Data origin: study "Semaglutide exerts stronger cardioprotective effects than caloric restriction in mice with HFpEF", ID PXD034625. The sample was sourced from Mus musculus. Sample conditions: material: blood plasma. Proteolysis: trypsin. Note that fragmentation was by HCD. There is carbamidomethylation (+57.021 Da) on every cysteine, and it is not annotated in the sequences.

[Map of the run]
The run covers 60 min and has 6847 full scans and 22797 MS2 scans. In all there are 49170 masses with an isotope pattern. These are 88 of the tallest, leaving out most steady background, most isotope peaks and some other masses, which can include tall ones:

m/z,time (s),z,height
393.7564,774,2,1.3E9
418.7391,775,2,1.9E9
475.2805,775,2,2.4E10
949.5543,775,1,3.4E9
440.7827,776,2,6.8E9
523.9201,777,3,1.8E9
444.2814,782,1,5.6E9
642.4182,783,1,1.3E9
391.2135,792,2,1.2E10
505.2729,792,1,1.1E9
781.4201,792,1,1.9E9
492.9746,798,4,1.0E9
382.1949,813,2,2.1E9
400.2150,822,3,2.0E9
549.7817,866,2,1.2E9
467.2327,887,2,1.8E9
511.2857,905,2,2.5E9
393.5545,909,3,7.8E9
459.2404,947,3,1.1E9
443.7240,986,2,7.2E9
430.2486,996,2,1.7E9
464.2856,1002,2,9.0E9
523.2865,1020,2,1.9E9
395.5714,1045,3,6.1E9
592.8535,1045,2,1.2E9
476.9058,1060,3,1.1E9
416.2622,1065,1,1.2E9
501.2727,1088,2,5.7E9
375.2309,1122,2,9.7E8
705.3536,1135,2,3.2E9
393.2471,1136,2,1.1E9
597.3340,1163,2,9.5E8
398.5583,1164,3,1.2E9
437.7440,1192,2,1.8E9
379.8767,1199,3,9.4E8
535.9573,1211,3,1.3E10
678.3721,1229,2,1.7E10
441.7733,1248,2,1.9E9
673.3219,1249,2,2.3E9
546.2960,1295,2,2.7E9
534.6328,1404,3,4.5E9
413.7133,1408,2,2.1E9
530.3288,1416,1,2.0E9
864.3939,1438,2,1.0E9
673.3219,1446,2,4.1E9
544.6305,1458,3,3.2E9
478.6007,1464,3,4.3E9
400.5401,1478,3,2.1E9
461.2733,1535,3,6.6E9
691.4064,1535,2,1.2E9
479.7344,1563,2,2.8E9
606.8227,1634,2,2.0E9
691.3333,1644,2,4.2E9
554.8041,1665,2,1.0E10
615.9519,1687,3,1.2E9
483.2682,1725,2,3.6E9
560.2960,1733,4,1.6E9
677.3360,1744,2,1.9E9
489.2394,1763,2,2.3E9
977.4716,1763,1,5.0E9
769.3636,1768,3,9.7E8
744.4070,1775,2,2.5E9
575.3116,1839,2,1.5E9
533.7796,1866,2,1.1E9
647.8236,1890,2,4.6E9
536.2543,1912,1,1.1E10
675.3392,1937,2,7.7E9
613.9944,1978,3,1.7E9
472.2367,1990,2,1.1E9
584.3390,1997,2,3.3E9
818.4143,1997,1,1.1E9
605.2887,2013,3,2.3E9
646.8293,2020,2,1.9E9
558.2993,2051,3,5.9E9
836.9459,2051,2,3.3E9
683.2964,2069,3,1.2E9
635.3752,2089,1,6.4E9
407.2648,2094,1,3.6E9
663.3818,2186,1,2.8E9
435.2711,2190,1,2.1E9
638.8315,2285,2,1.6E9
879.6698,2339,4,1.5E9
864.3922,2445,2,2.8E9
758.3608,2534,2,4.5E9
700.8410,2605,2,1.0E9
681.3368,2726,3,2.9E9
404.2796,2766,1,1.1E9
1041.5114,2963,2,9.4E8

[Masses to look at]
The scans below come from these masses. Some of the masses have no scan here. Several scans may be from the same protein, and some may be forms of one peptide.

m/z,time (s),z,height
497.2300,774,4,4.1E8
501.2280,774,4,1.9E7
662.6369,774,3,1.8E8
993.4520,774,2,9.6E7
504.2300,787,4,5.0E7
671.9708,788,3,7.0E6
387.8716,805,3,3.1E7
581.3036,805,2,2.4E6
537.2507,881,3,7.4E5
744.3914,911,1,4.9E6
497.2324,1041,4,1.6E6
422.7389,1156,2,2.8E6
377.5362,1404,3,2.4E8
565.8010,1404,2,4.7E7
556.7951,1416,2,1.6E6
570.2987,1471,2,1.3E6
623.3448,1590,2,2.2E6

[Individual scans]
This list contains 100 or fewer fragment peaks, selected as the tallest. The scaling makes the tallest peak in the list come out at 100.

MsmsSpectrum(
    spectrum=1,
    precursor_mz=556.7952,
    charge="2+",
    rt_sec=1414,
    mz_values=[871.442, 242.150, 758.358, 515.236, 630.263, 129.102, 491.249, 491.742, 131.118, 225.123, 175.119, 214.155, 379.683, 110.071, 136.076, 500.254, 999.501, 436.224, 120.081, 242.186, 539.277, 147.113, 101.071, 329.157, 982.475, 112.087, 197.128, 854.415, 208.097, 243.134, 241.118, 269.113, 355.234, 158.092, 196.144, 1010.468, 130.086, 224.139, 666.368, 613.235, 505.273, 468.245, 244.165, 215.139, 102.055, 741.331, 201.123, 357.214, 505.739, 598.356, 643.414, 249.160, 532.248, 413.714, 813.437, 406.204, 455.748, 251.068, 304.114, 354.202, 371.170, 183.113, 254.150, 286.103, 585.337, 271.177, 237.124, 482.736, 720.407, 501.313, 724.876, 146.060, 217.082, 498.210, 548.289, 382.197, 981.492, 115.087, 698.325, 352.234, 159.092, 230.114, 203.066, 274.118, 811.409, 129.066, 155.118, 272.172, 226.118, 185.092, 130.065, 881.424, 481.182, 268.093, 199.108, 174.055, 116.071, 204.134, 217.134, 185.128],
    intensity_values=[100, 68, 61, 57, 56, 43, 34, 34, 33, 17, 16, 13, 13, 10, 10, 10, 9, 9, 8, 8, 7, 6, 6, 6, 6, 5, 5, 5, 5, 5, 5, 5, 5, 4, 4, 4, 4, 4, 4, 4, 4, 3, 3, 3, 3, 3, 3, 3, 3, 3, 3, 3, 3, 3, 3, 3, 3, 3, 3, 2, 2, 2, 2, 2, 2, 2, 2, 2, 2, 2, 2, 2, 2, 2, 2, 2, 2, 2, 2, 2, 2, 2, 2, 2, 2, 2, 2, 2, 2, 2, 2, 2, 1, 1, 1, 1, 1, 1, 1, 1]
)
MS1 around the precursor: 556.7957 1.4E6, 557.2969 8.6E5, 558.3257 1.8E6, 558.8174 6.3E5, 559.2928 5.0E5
Annotated peaks: 175.119 = y1 +R, 329.157 = y3 +N[-17.0265]G, 515.236 = y4 +W, 630.263 = y5 +D, 758.358 = y6 +K, 379.683 = y6 2+, 871.442 = y7 +L, 436.224 = y7 2+, 999.501 = y8 +Q, 500.254 = y8 2+, 242.150 = b2 +IQ, 355.234 = b3 +L, 598.356 = b5 +KD, 158.092 = y1-NH3, 498.210 = y4-NH3, 613.235 = y5-NH3, 741.331 = y6-NH3, 371.170 = y6-NH3 2+, 854.415 = y7-NH3, 981.492 = y8-H2O, 982.475 = y8-NH3, 491.249 = y8-H2O 2+, 491.742 = y8-NH3 2+, 224.139 = b2-H2O, 225.123 = b2-NH3, 214.155 = a2, 242.186 = int LK, 357.214 = int LKD, 101.071 = Q immonium, 112.087 = R-NH3 immonium, 159.092 = W immonium
Potential peptides:
1) IQLKDWN[-17.0265]GR, 70%
Source protein: Fibrinogen gamma chain (Fgg, Q8VCM7), if the peptide is right

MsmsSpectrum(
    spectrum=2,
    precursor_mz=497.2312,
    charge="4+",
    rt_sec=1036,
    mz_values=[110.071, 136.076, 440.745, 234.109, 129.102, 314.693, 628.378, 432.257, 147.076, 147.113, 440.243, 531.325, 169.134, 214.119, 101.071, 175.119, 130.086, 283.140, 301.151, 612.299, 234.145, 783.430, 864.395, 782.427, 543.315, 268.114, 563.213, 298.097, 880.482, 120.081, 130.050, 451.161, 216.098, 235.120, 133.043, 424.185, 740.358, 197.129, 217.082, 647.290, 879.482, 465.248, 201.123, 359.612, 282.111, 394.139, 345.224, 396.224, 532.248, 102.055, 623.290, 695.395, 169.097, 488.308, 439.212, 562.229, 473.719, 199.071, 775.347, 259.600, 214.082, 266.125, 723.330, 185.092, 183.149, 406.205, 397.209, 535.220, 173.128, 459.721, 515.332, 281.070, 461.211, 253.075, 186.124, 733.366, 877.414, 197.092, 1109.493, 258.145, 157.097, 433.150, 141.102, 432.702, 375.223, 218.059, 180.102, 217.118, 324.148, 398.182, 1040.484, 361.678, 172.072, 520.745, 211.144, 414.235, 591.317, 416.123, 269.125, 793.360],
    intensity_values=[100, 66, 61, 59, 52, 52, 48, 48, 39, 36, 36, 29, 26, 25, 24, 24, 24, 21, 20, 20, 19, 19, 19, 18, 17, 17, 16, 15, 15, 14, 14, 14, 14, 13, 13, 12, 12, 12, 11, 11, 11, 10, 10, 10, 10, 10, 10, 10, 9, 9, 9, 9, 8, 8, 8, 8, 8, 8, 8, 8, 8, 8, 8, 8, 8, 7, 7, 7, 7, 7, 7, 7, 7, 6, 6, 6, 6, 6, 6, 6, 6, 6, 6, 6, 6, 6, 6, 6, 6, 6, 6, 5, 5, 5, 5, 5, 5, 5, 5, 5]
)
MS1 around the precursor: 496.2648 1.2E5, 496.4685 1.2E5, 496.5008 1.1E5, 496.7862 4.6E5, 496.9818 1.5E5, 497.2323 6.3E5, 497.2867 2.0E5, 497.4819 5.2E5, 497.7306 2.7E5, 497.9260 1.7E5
Annotated peaks: 147.113 = y1 +K, 234.145 = y2 +S, 397.209 = y3 +Y, 612.299 = y6 +GGT, 740.358 = y7 +Q, 877.414 = y8 +H, 439.212 = y8 2+, 1040.484 = y9 +Y, 520.745 = y9 2+, 298.097 = b2 +CH, 563.213 = b5 +AGH, 282.111 = b5 2+, 424.185 = b8 2+ +LNG, 473.719 = b9 2+ +V, 1109.493 = b10 +Y, 129.102 = y1-H2O, 130.086 = y1-NH3, 217.118 = y2-NH3, 723.330 = y7-NH3, 361.678 = y7-H2O 2+, 647.290 = y12-NH3 2+, 133.043 = a1, 535.220 = a5, 216.098 = int GGT, 266.125 = int HAG, 101.071 = Q immonium, 110.071 = H immonium, 136.076 = Y immonium
Potential peptides:
1) CHAGHLNGVYHQGGTYSK, 99%
Source protein: Fibrinogen gamma chain (Fgg, Q8VCM7)

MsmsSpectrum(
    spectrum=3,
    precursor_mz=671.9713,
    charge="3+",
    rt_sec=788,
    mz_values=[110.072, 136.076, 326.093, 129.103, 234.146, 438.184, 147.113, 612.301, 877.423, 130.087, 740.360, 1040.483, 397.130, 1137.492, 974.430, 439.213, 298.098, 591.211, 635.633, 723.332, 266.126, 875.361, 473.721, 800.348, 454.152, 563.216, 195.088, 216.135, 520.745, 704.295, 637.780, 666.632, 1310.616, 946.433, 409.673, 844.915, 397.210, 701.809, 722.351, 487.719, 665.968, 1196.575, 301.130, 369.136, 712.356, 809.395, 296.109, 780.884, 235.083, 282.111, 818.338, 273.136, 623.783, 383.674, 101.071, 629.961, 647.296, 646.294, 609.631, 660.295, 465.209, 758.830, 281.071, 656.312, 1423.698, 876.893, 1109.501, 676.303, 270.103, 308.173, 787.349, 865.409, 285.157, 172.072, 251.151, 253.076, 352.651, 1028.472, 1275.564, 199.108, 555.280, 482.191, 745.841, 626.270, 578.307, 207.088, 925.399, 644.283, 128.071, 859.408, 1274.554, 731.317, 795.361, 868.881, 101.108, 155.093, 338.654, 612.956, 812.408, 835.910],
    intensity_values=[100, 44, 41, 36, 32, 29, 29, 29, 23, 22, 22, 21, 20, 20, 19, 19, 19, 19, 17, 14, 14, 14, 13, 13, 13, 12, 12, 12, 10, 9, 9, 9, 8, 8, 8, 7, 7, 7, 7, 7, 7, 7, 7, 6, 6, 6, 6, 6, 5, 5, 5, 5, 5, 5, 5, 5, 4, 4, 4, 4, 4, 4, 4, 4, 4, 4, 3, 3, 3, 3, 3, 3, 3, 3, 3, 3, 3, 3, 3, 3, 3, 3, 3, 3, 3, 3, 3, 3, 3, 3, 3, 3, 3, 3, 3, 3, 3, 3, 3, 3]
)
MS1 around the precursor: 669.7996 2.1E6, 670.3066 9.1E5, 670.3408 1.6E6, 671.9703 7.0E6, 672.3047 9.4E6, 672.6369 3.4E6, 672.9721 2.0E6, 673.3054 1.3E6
Relative to scan 2, this peptide measures about 28.00 Da heavier. Shared peaks include that scan's y2, y3, y6, y7, y8, y8 2+, y9 and y9 2+. Moved by the same mass, divided by the ion's charge: scan 2's b2 to 326.093, b5 to 591.211, b5 2+ to 296.109, b8 2+ to 438.184, b9 2+ to 487.719.
Annotated peaks: 147.113 = y1 +K, 234.146 = y2 +S, 397.210 = y3 +Y, 199.108 = y3 2+, 555.280 = y5 +GT, 612.301 = y6 +G, 740.360 = y7 +Q, 877.423 = y8 +H, 439.213 = y8 2+, 1040.483 = y9 +Y, 520.745 = y9 2+, 1196.575 = y11 +GV, 1310.616 = y12 +N, 1423.698 = y13 +L, 712.356 = y13 2+, 780.884 = y14 2+ +H, 809.395 = y15 2+ +G, 844.915 = y16 2+ +A, 326.093 = b2 +[+27.9949]-CH, 397.130 = b3 +A, 454.152 = b4 +G, 591.211 = b5 +H, 296.109 = b5 2+, 704.295 = b6 +L, 352.651 = b6 2+, 818.338 = b7 +N, 409.673 = b7 2+, 875.361 = b8 +G, 438.184 = b8 2+, 974.430 = b9 +V, 487.719 = b9 2+, 1137.492 = b10 +Y, 1274.554 = b11 +H, 637.780 = b11 2+, 701.809 = b12 2+ +Q, 758.830 = b14 2+ +GG, 129.103 = y1-H2O, 130.087 = y1-NH3, 216.135 = y2-H2O, 722.351 = y7-H2O, 723.332 = y7-NH3, 859.408 = y8-H2O, 647.296 = y12-NH3 2+, 835.910 = y16-H2O 2+, 800.348 = b15-H2O 2+, 925.399 = b17-H2O 2+, 298.098 = a2, 369.136 = a3, 563.216 = a5, 676.303 = a6, 946.433 = a9, 1109.501 = a10, 665.968 = p-H2O 3+, 172.072 = int NG, 195.088 = int GH, 251.151 = int HL, 266.126 = int HQ, 273.136 = int YH-CO, 285.157 = int LNG, 301.130 = int YH, 308.173 = int GHL, 101.071 = Q immonium, 101.108 = K immonium, 110.072 = H immonium, 136.076 = Y immonium, 1275.564 = b11 13C
Potential peptides:
1) [+27.9949]-CHAGHLNGVYHQGGTYSK, 90%
Source protein: Fibrinogen gamma chain (Fgg, Q8VCM7)

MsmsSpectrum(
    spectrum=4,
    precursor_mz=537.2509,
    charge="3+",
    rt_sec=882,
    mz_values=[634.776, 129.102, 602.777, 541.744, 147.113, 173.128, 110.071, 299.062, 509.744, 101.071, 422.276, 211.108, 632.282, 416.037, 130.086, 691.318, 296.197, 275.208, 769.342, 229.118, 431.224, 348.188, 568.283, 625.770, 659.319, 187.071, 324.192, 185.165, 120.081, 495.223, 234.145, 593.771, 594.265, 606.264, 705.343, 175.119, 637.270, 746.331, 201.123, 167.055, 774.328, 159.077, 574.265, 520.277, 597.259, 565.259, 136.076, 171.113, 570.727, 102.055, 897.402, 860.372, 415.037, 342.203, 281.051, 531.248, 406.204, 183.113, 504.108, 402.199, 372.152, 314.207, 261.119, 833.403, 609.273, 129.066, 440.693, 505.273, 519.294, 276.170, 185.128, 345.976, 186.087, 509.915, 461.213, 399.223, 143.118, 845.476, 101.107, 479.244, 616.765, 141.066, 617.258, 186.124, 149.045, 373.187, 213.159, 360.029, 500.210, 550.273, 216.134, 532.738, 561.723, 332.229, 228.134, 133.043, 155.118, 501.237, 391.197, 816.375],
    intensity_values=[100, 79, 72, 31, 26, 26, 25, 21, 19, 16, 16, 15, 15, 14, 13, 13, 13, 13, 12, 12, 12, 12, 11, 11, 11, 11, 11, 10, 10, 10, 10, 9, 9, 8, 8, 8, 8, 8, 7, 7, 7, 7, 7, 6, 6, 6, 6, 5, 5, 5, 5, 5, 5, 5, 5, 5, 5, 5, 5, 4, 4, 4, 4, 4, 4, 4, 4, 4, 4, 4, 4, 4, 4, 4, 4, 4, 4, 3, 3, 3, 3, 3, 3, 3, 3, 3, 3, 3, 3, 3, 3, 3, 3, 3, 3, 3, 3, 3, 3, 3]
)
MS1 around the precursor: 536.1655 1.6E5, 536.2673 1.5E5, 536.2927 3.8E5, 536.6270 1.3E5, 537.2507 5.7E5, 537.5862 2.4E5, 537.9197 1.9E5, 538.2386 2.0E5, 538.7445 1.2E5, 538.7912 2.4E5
Annotated peaks: 147.113 = y1 +K, 234.145 = y2 +S, 348.188 = y4 +GG, 495.223 = y5 +M[+15.9949], 632.282 = y6 +H, 769.342 = y7 +H, 897.402 = y8 +Q, 541.744 = y10 2+ +GQ, 606.264 = y11 2+ +E, 634.776 = y12 2+ +G, 691.318 = y13 2+ +I, 461.213 = y13 3+, 229.118 = b2 +[+27.9949]-LS, 342.203 = b3 +I, 399.223 = b4 +G, 129.102 = y1-H2O, 130.086 = y1-NH3, 216.134 = y2-H2O, 431.224 = y5-CH4SO, 568.283 = y6-CH4SO, 705.343 = y7-CH4SO, 833.403 = y8-CH4SO, 440.693 = y8-NH3 2+, 509.744 = y10-CH4SO 2+, 532.738 = y10-H2O 2+, 574.265 = y11-CH4SO 2+, 597.259 = y11-H2O 2+, 602.777 = y12-CH4SO 2+, 625.770 = y12-H2O 2+, 659.319 = y13-CH4SO 2+, 211.108 = b2-H2O, 324.192 = b3-H2O, 201.123 = a2, 314.207 = a3, 531.248 = p-H2O 3+, 372.152 = int GEGQ, 101.071 = Q immonium, 101.107 = K immonium, 102.055 = E immonium, 110.071 = H immonium
Potential peptides:
1) [+27.9949]-LSIGEGQQHHM[+15.9949]GGSK, 75%
2) LS[+27.9949]IGEGQQHHM[+15.9949]GGSK, 15%
These differ only in where the modification sits.
Source protein: Fibrinogen gamma chain (Fgg, Q8VCM7)

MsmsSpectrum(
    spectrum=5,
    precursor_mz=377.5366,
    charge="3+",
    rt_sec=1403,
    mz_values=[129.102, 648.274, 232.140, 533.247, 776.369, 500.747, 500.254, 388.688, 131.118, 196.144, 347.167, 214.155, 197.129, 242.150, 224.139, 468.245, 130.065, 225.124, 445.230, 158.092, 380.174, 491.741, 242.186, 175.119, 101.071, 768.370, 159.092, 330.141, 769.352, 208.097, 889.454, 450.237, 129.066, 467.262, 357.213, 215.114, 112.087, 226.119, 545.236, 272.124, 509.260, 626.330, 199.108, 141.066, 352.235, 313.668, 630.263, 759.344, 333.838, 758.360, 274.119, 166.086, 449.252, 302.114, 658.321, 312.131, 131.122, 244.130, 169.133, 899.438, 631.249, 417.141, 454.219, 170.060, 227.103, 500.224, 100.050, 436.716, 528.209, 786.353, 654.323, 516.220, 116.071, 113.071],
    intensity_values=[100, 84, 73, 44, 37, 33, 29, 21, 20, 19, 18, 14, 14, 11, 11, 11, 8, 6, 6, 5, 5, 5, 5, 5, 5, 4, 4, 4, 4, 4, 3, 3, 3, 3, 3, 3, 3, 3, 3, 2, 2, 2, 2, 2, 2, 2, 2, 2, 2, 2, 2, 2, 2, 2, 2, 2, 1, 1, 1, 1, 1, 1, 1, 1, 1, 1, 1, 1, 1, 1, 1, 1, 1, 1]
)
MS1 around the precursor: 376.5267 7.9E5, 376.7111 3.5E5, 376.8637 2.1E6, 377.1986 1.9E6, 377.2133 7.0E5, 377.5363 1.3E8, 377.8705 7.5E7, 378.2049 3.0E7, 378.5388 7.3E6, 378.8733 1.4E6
Annotated peaks: 175.119 = y1 +R, 232.140 = y2 +G, 347.167 = y3 +N[+0.9840], 533.247 = y4 +W, 648.274 = y5 +D, 776.369 = y6 +K, 388.688 = y6 2+, 889.454 = y7 +L, 445.230 = y7 2+, 509.260 = y8 2+ +Q, 242.150 = b2 +IQ, 450.237 = b7 2+, 158.092 = y1-NH3, 215.114 = y2-NH3, 330.141 = y3-NH3, 516.220 = y4-NH3, 630.263 = y5-H2O, 631.249 = y5-NH3, 758.360 = y6-H2O, 759.344 = y6-NH3, 380.174 = y6-NH3 2+, 436.716 = y7-NH3 2+, 500.254 = y8-H2O 2+, 500.747 = y8-NH3 2+, 224.139 = b2-H2O, 225.124 = b2-NH3, 214.155 = a2, 242.186 = int LK, 244.130 = int KD, 274.119 = int DW-CO, 302.114 = int DW, 357.213 = int LKD, 417.141 = int DWN[+0.9840], 545.236 = int KDWN[+0.9840], 101.071 = Q immonium, 112.087 = R-NH3 immonium, 159.092 = W immonium
Potential peptides:
1) IQLKDWN[+0.9840]GR, 99%
Source protein: Fibrinogen gamma chain (Fgg, Q8VCM7)

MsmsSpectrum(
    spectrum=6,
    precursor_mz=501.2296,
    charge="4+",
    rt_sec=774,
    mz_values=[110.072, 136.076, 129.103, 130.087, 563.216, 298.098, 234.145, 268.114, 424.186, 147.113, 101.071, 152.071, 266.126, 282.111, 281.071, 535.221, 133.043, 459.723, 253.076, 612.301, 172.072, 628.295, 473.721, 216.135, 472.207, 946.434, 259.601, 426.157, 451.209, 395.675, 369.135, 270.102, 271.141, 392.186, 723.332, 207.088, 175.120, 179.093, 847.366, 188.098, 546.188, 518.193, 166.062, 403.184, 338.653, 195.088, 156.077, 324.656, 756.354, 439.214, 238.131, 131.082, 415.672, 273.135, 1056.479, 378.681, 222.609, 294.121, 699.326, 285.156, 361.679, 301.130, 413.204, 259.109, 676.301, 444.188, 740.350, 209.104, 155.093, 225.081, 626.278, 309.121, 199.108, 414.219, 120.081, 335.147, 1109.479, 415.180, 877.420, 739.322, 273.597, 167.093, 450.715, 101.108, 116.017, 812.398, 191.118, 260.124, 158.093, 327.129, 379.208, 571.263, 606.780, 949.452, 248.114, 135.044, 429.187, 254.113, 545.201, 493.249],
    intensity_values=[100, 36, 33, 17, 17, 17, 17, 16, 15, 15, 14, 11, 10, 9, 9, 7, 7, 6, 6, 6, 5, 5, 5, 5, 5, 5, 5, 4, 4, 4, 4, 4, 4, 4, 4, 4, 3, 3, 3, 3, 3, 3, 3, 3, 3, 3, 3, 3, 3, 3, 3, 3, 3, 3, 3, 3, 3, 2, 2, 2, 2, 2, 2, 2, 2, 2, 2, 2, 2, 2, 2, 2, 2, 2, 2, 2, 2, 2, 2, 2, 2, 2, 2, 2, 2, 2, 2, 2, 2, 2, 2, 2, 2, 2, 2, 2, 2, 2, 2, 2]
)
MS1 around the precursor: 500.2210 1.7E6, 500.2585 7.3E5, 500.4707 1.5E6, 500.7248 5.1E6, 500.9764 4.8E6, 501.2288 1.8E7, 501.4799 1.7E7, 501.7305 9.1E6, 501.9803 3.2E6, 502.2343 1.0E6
Annotated peaks: no ion series assigned
Potential peptides: unassigned

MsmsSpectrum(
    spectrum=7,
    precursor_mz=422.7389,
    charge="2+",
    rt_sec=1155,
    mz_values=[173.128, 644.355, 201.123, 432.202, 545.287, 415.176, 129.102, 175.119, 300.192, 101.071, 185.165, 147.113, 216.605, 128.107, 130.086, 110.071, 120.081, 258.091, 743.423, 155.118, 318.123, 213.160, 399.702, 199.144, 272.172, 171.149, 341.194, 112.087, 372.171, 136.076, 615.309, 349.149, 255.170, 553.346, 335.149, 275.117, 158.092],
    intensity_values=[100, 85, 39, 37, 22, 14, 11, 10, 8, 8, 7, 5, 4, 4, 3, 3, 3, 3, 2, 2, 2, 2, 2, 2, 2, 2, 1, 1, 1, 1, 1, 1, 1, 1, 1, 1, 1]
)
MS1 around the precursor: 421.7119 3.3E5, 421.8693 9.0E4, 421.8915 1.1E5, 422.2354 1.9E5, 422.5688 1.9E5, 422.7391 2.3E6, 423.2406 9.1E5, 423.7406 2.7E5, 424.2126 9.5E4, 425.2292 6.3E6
Annotated peaks: 175.119 = y1 +R, 335.149 = y2 +C, 432.202 = y3 +P, 545.287 = y4 +I, 644.355 = y5 +V, 743.423 = y6 +V, 201.123 = b2 +TV, 300.192 = b3 +V, 158.092 = y1-NH3, 318.123 = y2-NH3, 415.176 = y3-NH3, 173.128 = a2, 171.149 = int VV-CO, 185.165 = int VI-CO, 199.144 = int VV, 213.160 = int VI, 258.091 = int PC, 112.087 = R-NH3 immonium
Potential peptides:
1) TVVIPCR, 99%
Source protein: Vascular endothelial growth factor receptor 2 (Kdr, P35918)

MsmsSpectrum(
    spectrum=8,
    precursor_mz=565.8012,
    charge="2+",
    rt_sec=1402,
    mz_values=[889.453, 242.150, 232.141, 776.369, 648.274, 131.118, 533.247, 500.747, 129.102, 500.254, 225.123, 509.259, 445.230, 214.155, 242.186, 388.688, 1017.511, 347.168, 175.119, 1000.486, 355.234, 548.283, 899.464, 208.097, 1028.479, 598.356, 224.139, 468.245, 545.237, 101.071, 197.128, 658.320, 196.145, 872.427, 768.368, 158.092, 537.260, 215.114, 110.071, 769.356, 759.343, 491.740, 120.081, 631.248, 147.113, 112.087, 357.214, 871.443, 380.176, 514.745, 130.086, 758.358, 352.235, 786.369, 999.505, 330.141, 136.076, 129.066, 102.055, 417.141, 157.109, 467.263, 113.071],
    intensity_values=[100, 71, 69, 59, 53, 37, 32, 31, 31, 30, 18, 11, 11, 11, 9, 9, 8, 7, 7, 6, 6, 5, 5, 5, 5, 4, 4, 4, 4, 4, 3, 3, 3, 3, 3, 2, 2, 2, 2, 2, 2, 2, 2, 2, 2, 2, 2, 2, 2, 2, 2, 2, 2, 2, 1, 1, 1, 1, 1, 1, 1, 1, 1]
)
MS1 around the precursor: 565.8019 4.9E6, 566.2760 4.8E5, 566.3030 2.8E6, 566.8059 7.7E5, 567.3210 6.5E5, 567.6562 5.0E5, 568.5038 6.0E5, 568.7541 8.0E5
The same neutral mass as scan 5, at another charge and at about the same time. Shared peaks include scan 5's y3, y4, y5, y6, y6 2+, y7, y7 2+ and y8 2+.
Annotated peaks: 175.119 = y1 +R, 232.141 = y2 +G, 347.168 = y3 +N[+0.9840], 533.247 = y4 +W, 648.274 = y5 +D, 776.369 = y6 +K, 388.688 = y6 2+, 889.453 = y7 +L, 445.230 = y7 2+, 1017.511 = y8 +Q, 509.259 = y8 2+, 242.150 = b2 +IQ, 355.234 = b3 +L, 598.356 = b5 +KD, 899.464 = b7 +WN[+0.9840], 157.109 = y1-H2O, 158.092 = y1-NH3, 215.114 = y2-NH3, 330.141 = y3-NH3, 631.248 = y5-NH3, 758.358 = y6-H2O, 759.343 = y6-NH3, 380.176 = y6-NH3 2+, 871.443 = y7-H2O, 872.427 = y7-NH3, 999.505 = y8-H2O, 1000.486 = y8-NH3, 500.254 = y8-H2O 2+, 500.747 = y8-NH3 2+, 224.139 = b2-H2O, 225.123 = b2-NH3, 214.155 = a2, 242.186 = int LK, 357.214 = int LKD, 417.141 = int DWN[+0.9840], 545.237 = int KDWN[+0.9840], 101.071 = Q immonium, 112.087 = R-NH3 immonium
Potential peptides:
1) IQLKDWN[+0.9840]GR, 99%
Source protein: Fibrinogen gamma chain (Fgg, Q8VCM7)

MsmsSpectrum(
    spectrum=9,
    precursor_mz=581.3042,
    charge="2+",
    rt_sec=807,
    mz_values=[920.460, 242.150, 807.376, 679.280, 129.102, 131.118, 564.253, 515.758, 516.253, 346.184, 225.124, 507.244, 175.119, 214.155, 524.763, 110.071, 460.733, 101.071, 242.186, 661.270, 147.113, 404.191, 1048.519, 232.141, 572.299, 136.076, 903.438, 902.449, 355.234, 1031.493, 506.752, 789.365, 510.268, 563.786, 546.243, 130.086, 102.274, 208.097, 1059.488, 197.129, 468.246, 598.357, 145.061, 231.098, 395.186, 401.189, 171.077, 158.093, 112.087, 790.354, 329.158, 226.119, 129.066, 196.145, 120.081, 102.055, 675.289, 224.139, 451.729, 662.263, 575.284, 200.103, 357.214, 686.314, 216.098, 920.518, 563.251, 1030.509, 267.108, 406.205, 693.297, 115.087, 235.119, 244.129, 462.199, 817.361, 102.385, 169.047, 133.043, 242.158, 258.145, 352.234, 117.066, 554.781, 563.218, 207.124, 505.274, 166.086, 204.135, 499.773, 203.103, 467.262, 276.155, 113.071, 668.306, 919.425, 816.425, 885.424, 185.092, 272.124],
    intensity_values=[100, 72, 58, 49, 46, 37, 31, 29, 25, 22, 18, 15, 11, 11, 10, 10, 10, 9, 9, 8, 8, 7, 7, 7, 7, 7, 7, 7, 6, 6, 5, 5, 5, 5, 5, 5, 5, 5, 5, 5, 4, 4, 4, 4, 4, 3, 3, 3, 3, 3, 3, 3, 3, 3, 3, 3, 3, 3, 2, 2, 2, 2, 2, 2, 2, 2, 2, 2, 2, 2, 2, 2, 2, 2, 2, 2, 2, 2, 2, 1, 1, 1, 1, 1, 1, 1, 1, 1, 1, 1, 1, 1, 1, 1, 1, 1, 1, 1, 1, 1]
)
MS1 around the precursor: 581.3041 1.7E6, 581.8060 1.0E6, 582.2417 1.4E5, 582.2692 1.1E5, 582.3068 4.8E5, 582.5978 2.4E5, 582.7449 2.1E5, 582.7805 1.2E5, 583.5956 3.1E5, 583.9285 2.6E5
Against scan 5, the neutral mass is about 31.01 Da heavier. Shared peaks include scan 5's b2, y1 and y2. Shifted by that mass, divided by the ion's charge: scan 5's y4 to 564.253, y5 to 679.280, y6 to 807.376, y6 2+ to 404.191, y7 to 920.460.
Annotated peaks: 175.119 = y1 +R, 232.141 = y2 +G, 346.184 = y3 +N, 564.253 = y4 +W[+31.9898], 679.280 = y5 +D, 807.376 = y6 +K, 404.191 = y6 2+, 920.460 = y7 +L, 460.733 = y7 2+, 1048.519 = y8 +Q, 524.763 = y8 2+, 242.150 = b2 +IQ, 355.234 = b3 +L, 598.357 = b5 +KD, 816.425 = b6 +W[+31.9898], 158.093 = y1-NH3, 329.158 = y3-NH3, 546.243 = y4-H2O, 661.270 = y5-H2O, 789.365 = y6-H2O, 790.354 = y6-NH3, 395.186 = y6-H2O 2+, 902.449 = y7-H2O, 903.438 = y7-NH3, 451.729 = y7-H2O 2+, 1030.509 = y8-H2O, 1031.493 = y8-NH3, 515.758 = y8-H2O 2+, 516.253 = y8-NH3 2+, 224.139 = b2-H2O, 225.124 = b2-NH3, 214.155 = a2, 572.299 = p-H2O 2+, 242.186 = int LK, 244.129 = int KD, 357.214 = int LKD, 462.199 = int KDW[+31.9898], 575.284 = int LKDW[+31.9898], 101.071 = Q immonium, 112.087 = R-NH3 immonium
Potential peptides:
1) IQLKDW[+31.9898]NGR, 90%
Source protein: Fibrinogen gamma chain (Fgg, Q8VCM7)

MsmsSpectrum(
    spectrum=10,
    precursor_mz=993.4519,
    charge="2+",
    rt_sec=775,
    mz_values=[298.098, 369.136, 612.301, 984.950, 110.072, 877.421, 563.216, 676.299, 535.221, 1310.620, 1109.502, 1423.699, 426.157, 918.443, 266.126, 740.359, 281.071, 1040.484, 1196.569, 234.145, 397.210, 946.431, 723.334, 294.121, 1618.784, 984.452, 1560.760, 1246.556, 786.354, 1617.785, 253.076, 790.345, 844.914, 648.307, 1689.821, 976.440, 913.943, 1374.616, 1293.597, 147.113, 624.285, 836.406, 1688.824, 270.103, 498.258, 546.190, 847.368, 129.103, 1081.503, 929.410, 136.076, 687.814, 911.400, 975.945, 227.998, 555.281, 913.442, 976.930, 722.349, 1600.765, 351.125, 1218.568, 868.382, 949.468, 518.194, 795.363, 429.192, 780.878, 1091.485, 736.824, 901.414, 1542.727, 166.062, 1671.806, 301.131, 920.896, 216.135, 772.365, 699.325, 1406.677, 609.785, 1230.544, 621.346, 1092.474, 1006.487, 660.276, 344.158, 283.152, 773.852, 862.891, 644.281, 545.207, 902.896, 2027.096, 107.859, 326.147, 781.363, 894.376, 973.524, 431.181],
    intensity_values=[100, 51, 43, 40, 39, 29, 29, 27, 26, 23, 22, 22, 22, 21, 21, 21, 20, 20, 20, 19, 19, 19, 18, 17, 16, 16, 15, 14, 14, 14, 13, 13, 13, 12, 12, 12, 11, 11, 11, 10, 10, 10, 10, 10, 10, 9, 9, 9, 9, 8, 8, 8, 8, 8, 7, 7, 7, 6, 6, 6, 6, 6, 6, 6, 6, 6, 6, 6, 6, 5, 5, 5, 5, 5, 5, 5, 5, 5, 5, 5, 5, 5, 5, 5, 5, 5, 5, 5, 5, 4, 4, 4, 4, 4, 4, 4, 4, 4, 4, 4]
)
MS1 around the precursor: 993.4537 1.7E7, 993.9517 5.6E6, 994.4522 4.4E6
Same neutral mass as scan 2, in a different charge state, but 4 min earlier. Recurring here: scan 2's b10, y1, y2, y3, y6, y7, y8 and y9.
Annotated peaks: 147.113 = y1 +K, 234.145 = y2 +S, 397.210 = y3 +Y, 498.258 = y4 +T, 555.281 = y5 +G, 612.301 = y6 +G, 740.359 = y7 +Q, 877.421 = y8 +H, 1040.484 = y9 +Y, 1196.569 = y11 +GV, 1310.620 = y12 +N, 1423.699 = y13 +L, 1560.760 = y14 +H, 780.878 = y14 2+, 1617.785 = y15 +G, 1688.824 = y16 +A, 844.914 = y16 2+, 913.442 = y17 2+ +H, 298.098 = b2 +CH, 369.136 = b3 +A, 426.157 = b4 +G, 563.216 = b5 +H, 676.299 = b6 +L, 790.345 = b7 +N, 847.368 = b8 +G, 946.431 = b9 +V, 1109.502 = b10 +Y, 1246.556 = b11 +H, 1374.616 = b12 +Q, 687.814 = b12 2+, 795.363 = b15 2+ +GGT, 129.103 = y1-H2O, 216.135 = y2-H2O, 722.349 = y7-H2O, 723.334 = y7-NH3, 1293.597 = y12-NH3, 1406.677 = y13-NH3, 772.365 = y14-NH3 2+, 1600.765 = y15-NH3, 1671.806 = y16-NH3, 836.406 = y16-NH3 2+, 351.125 = b3-H2O, 545.207 = b5-H2O, 929.410 = b9-NH3, 1091.485 = b10-H2O, 1092.474 = b10-NH3, 786.354 = b15-H2O 2+, 868.382 = b16-NH3 2+, 911.400 = b17-H2O 2+, 270.103 = a2, 535.221 = a5, 648.307 = a6, 918.443 = a9, 1081.503 = a10, 1218.568 = a11, 984.452 = p-H2O 2+, 984.950 = p-NH3 2+, 266.126 = int HQ, 301.131 = int YH, 344.158 = int QGGT, 429.192 = int YHQ, 110.072 = H immonium, 136.076 = Y immonium, 913.943 = y17 2+ 13C, 1618.784 = y15 13C, 1689.821 = y16 13C
Potential peptides:
1) CHAGHLNGVYHQGGTYSK, 99%
Source protein: Fibrinogen gamma chain (Fgg, Q8VCM7)

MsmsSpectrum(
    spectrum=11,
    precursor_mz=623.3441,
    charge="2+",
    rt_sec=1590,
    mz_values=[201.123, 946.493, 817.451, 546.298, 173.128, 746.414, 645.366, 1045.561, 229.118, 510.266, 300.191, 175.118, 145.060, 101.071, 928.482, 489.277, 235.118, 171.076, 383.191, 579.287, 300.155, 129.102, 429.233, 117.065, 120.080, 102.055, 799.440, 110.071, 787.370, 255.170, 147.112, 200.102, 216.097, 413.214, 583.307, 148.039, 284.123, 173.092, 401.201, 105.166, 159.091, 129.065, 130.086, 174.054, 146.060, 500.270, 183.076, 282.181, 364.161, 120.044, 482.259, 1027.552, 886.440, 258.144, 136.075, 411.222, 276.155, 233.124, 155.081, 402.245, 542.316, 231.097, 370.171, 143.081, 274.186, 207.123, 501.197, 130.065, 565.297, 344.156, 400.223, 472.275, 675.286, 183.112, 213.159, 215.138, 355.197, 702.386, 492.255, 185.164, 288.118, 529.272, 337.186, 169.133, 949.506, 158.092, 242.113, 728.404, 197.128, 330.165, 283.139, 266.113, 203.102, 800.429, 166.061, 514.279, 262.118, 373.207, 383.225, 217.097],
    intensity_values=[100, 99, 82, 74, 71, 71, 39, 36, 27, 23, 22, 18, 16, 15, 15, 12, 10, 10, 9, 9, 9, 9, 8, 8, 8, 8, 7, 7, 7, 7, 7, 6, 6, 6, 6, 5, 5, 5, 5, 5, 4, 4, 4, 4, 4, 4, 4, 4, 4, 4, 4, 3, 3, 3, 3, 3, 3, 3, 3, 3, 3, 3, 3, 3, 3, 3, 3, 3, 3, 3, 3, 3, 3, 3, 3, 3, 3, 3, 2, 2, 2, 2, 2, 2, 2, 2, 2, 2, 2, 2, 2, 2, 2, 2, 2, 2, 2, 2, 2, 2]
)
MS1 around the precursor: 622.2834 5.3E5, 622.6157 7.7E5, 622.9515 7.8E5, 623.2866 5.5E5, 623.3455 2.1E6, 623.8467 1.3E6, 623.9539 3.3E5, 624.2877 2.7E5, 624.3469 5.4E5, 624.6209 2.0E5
Annotated peaks: 175.118 = y1 +R, 274.186 = y2 +V, 402.245 = y3 +Q, 489.277 = y4 +S, 546.298 = y5 +G, 645.366 = y6 +V, 746.414 = y7 +T, 817.451 = y8 +A, 946.493 = y9 +E, 1045.561 = y10 +V, 201.123 = b2 +SL, 300.191 = b3 +V, 429.233 = b4 +E, 500.270 = b5 +A, 158.092 = y1-NH3, 529.272 = y5-NH3, 728.404 = y7-H2O, 799.440 = y8-H2O, 800.429 = y8-NH3, 400.223 = y8-H2O 2+, 928.482 = y9-H2O, 1027.552 = y10-H2O, 514.279 = y10-H2O 2+, 183.112 = b2-H2O, 282.181 = b3-H2O, 411.222 = b4-H2O, 482.259 = b5-H2O, 583.307 = b6-H2O, 173.128 = a2, 472.275 = a5, 117.065 = int GS-CO, 145.060 = int GS, 155.081 = int AT-H2O, 173.092 = int AT, 185.164 = int LV-CO, 213.159 = int LV, 216.097 = int SQ, 229.118 = int VE, 258.144 = int TVG, 300.155 = int VEA, 401.201 = int VEAT, 101.071 = Q immonium, 102.055 = E immonium
Potential peptides:
1) SLVEATVGSQVR, 99%
Source protein: Vascular endothelial growth factor receptor 2 (Kdr, P35918)

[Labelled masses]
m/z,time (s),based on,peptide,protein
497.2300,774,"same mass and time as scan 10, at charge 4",CHAGHLNGVYHQGGTYSK,Fgg
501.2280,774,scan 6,unknown,-
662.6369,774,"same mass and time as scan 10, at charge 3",CHAGHLNGVYHQGGTYSK,Fgg
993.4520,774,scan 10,CHAGHLNGVYHQGGTYSK,Fgg
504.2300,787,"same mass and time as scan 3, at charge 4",[+27.9949]-CHAGHLNGVYHQGGTYSK,Fgg
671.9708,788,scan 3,[+27.9949]-CHAGHLNGVYHQGGTYSK,Fgg
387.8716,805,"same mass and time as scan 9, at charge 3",IQLKDW[+31.9898]NGR,Fgg
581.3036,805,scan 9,IQLKDW[+31.9898]NGR,Fgg
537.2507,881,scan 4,[+27.9949]-LSIGEGQQHHM[+15.9949]GGSK (site uncertain),Fgg
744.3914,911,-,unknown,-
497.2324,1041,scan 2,CHAGHLNGVYHQGGTYSK,Fgg
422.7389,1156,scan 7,TVVIPCR,Kdr
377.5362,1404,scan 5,IQLKDWN[+0.9840]GR,Fgg
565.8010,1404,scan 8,IQLKDWN[+0.9840]GR,Fgg
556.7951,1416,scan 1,IQLKDWN[-17.0265]GR (uncertain),"Fgg, if the peptide is right"
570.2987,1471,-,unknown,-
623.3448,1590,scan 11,SLVEATVGSQVR,Kdr

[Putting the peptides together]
- Scans 2, 3, 4, 5, 8, 9 and 10: 3 peptides of Fibrinogen gamma chain (Fgg, Q8VCM7). These scans cover residues 273-281, 364-381 and 417-431 of its 436 residues. Scan 1 may belong here too.
- Scans 7 and 11: 2 peptides of Vascular endothelial growth factor receptor 2 (Kdr, P35918). These scans cover residues 147-153 and 340-351 of its 1345 residues.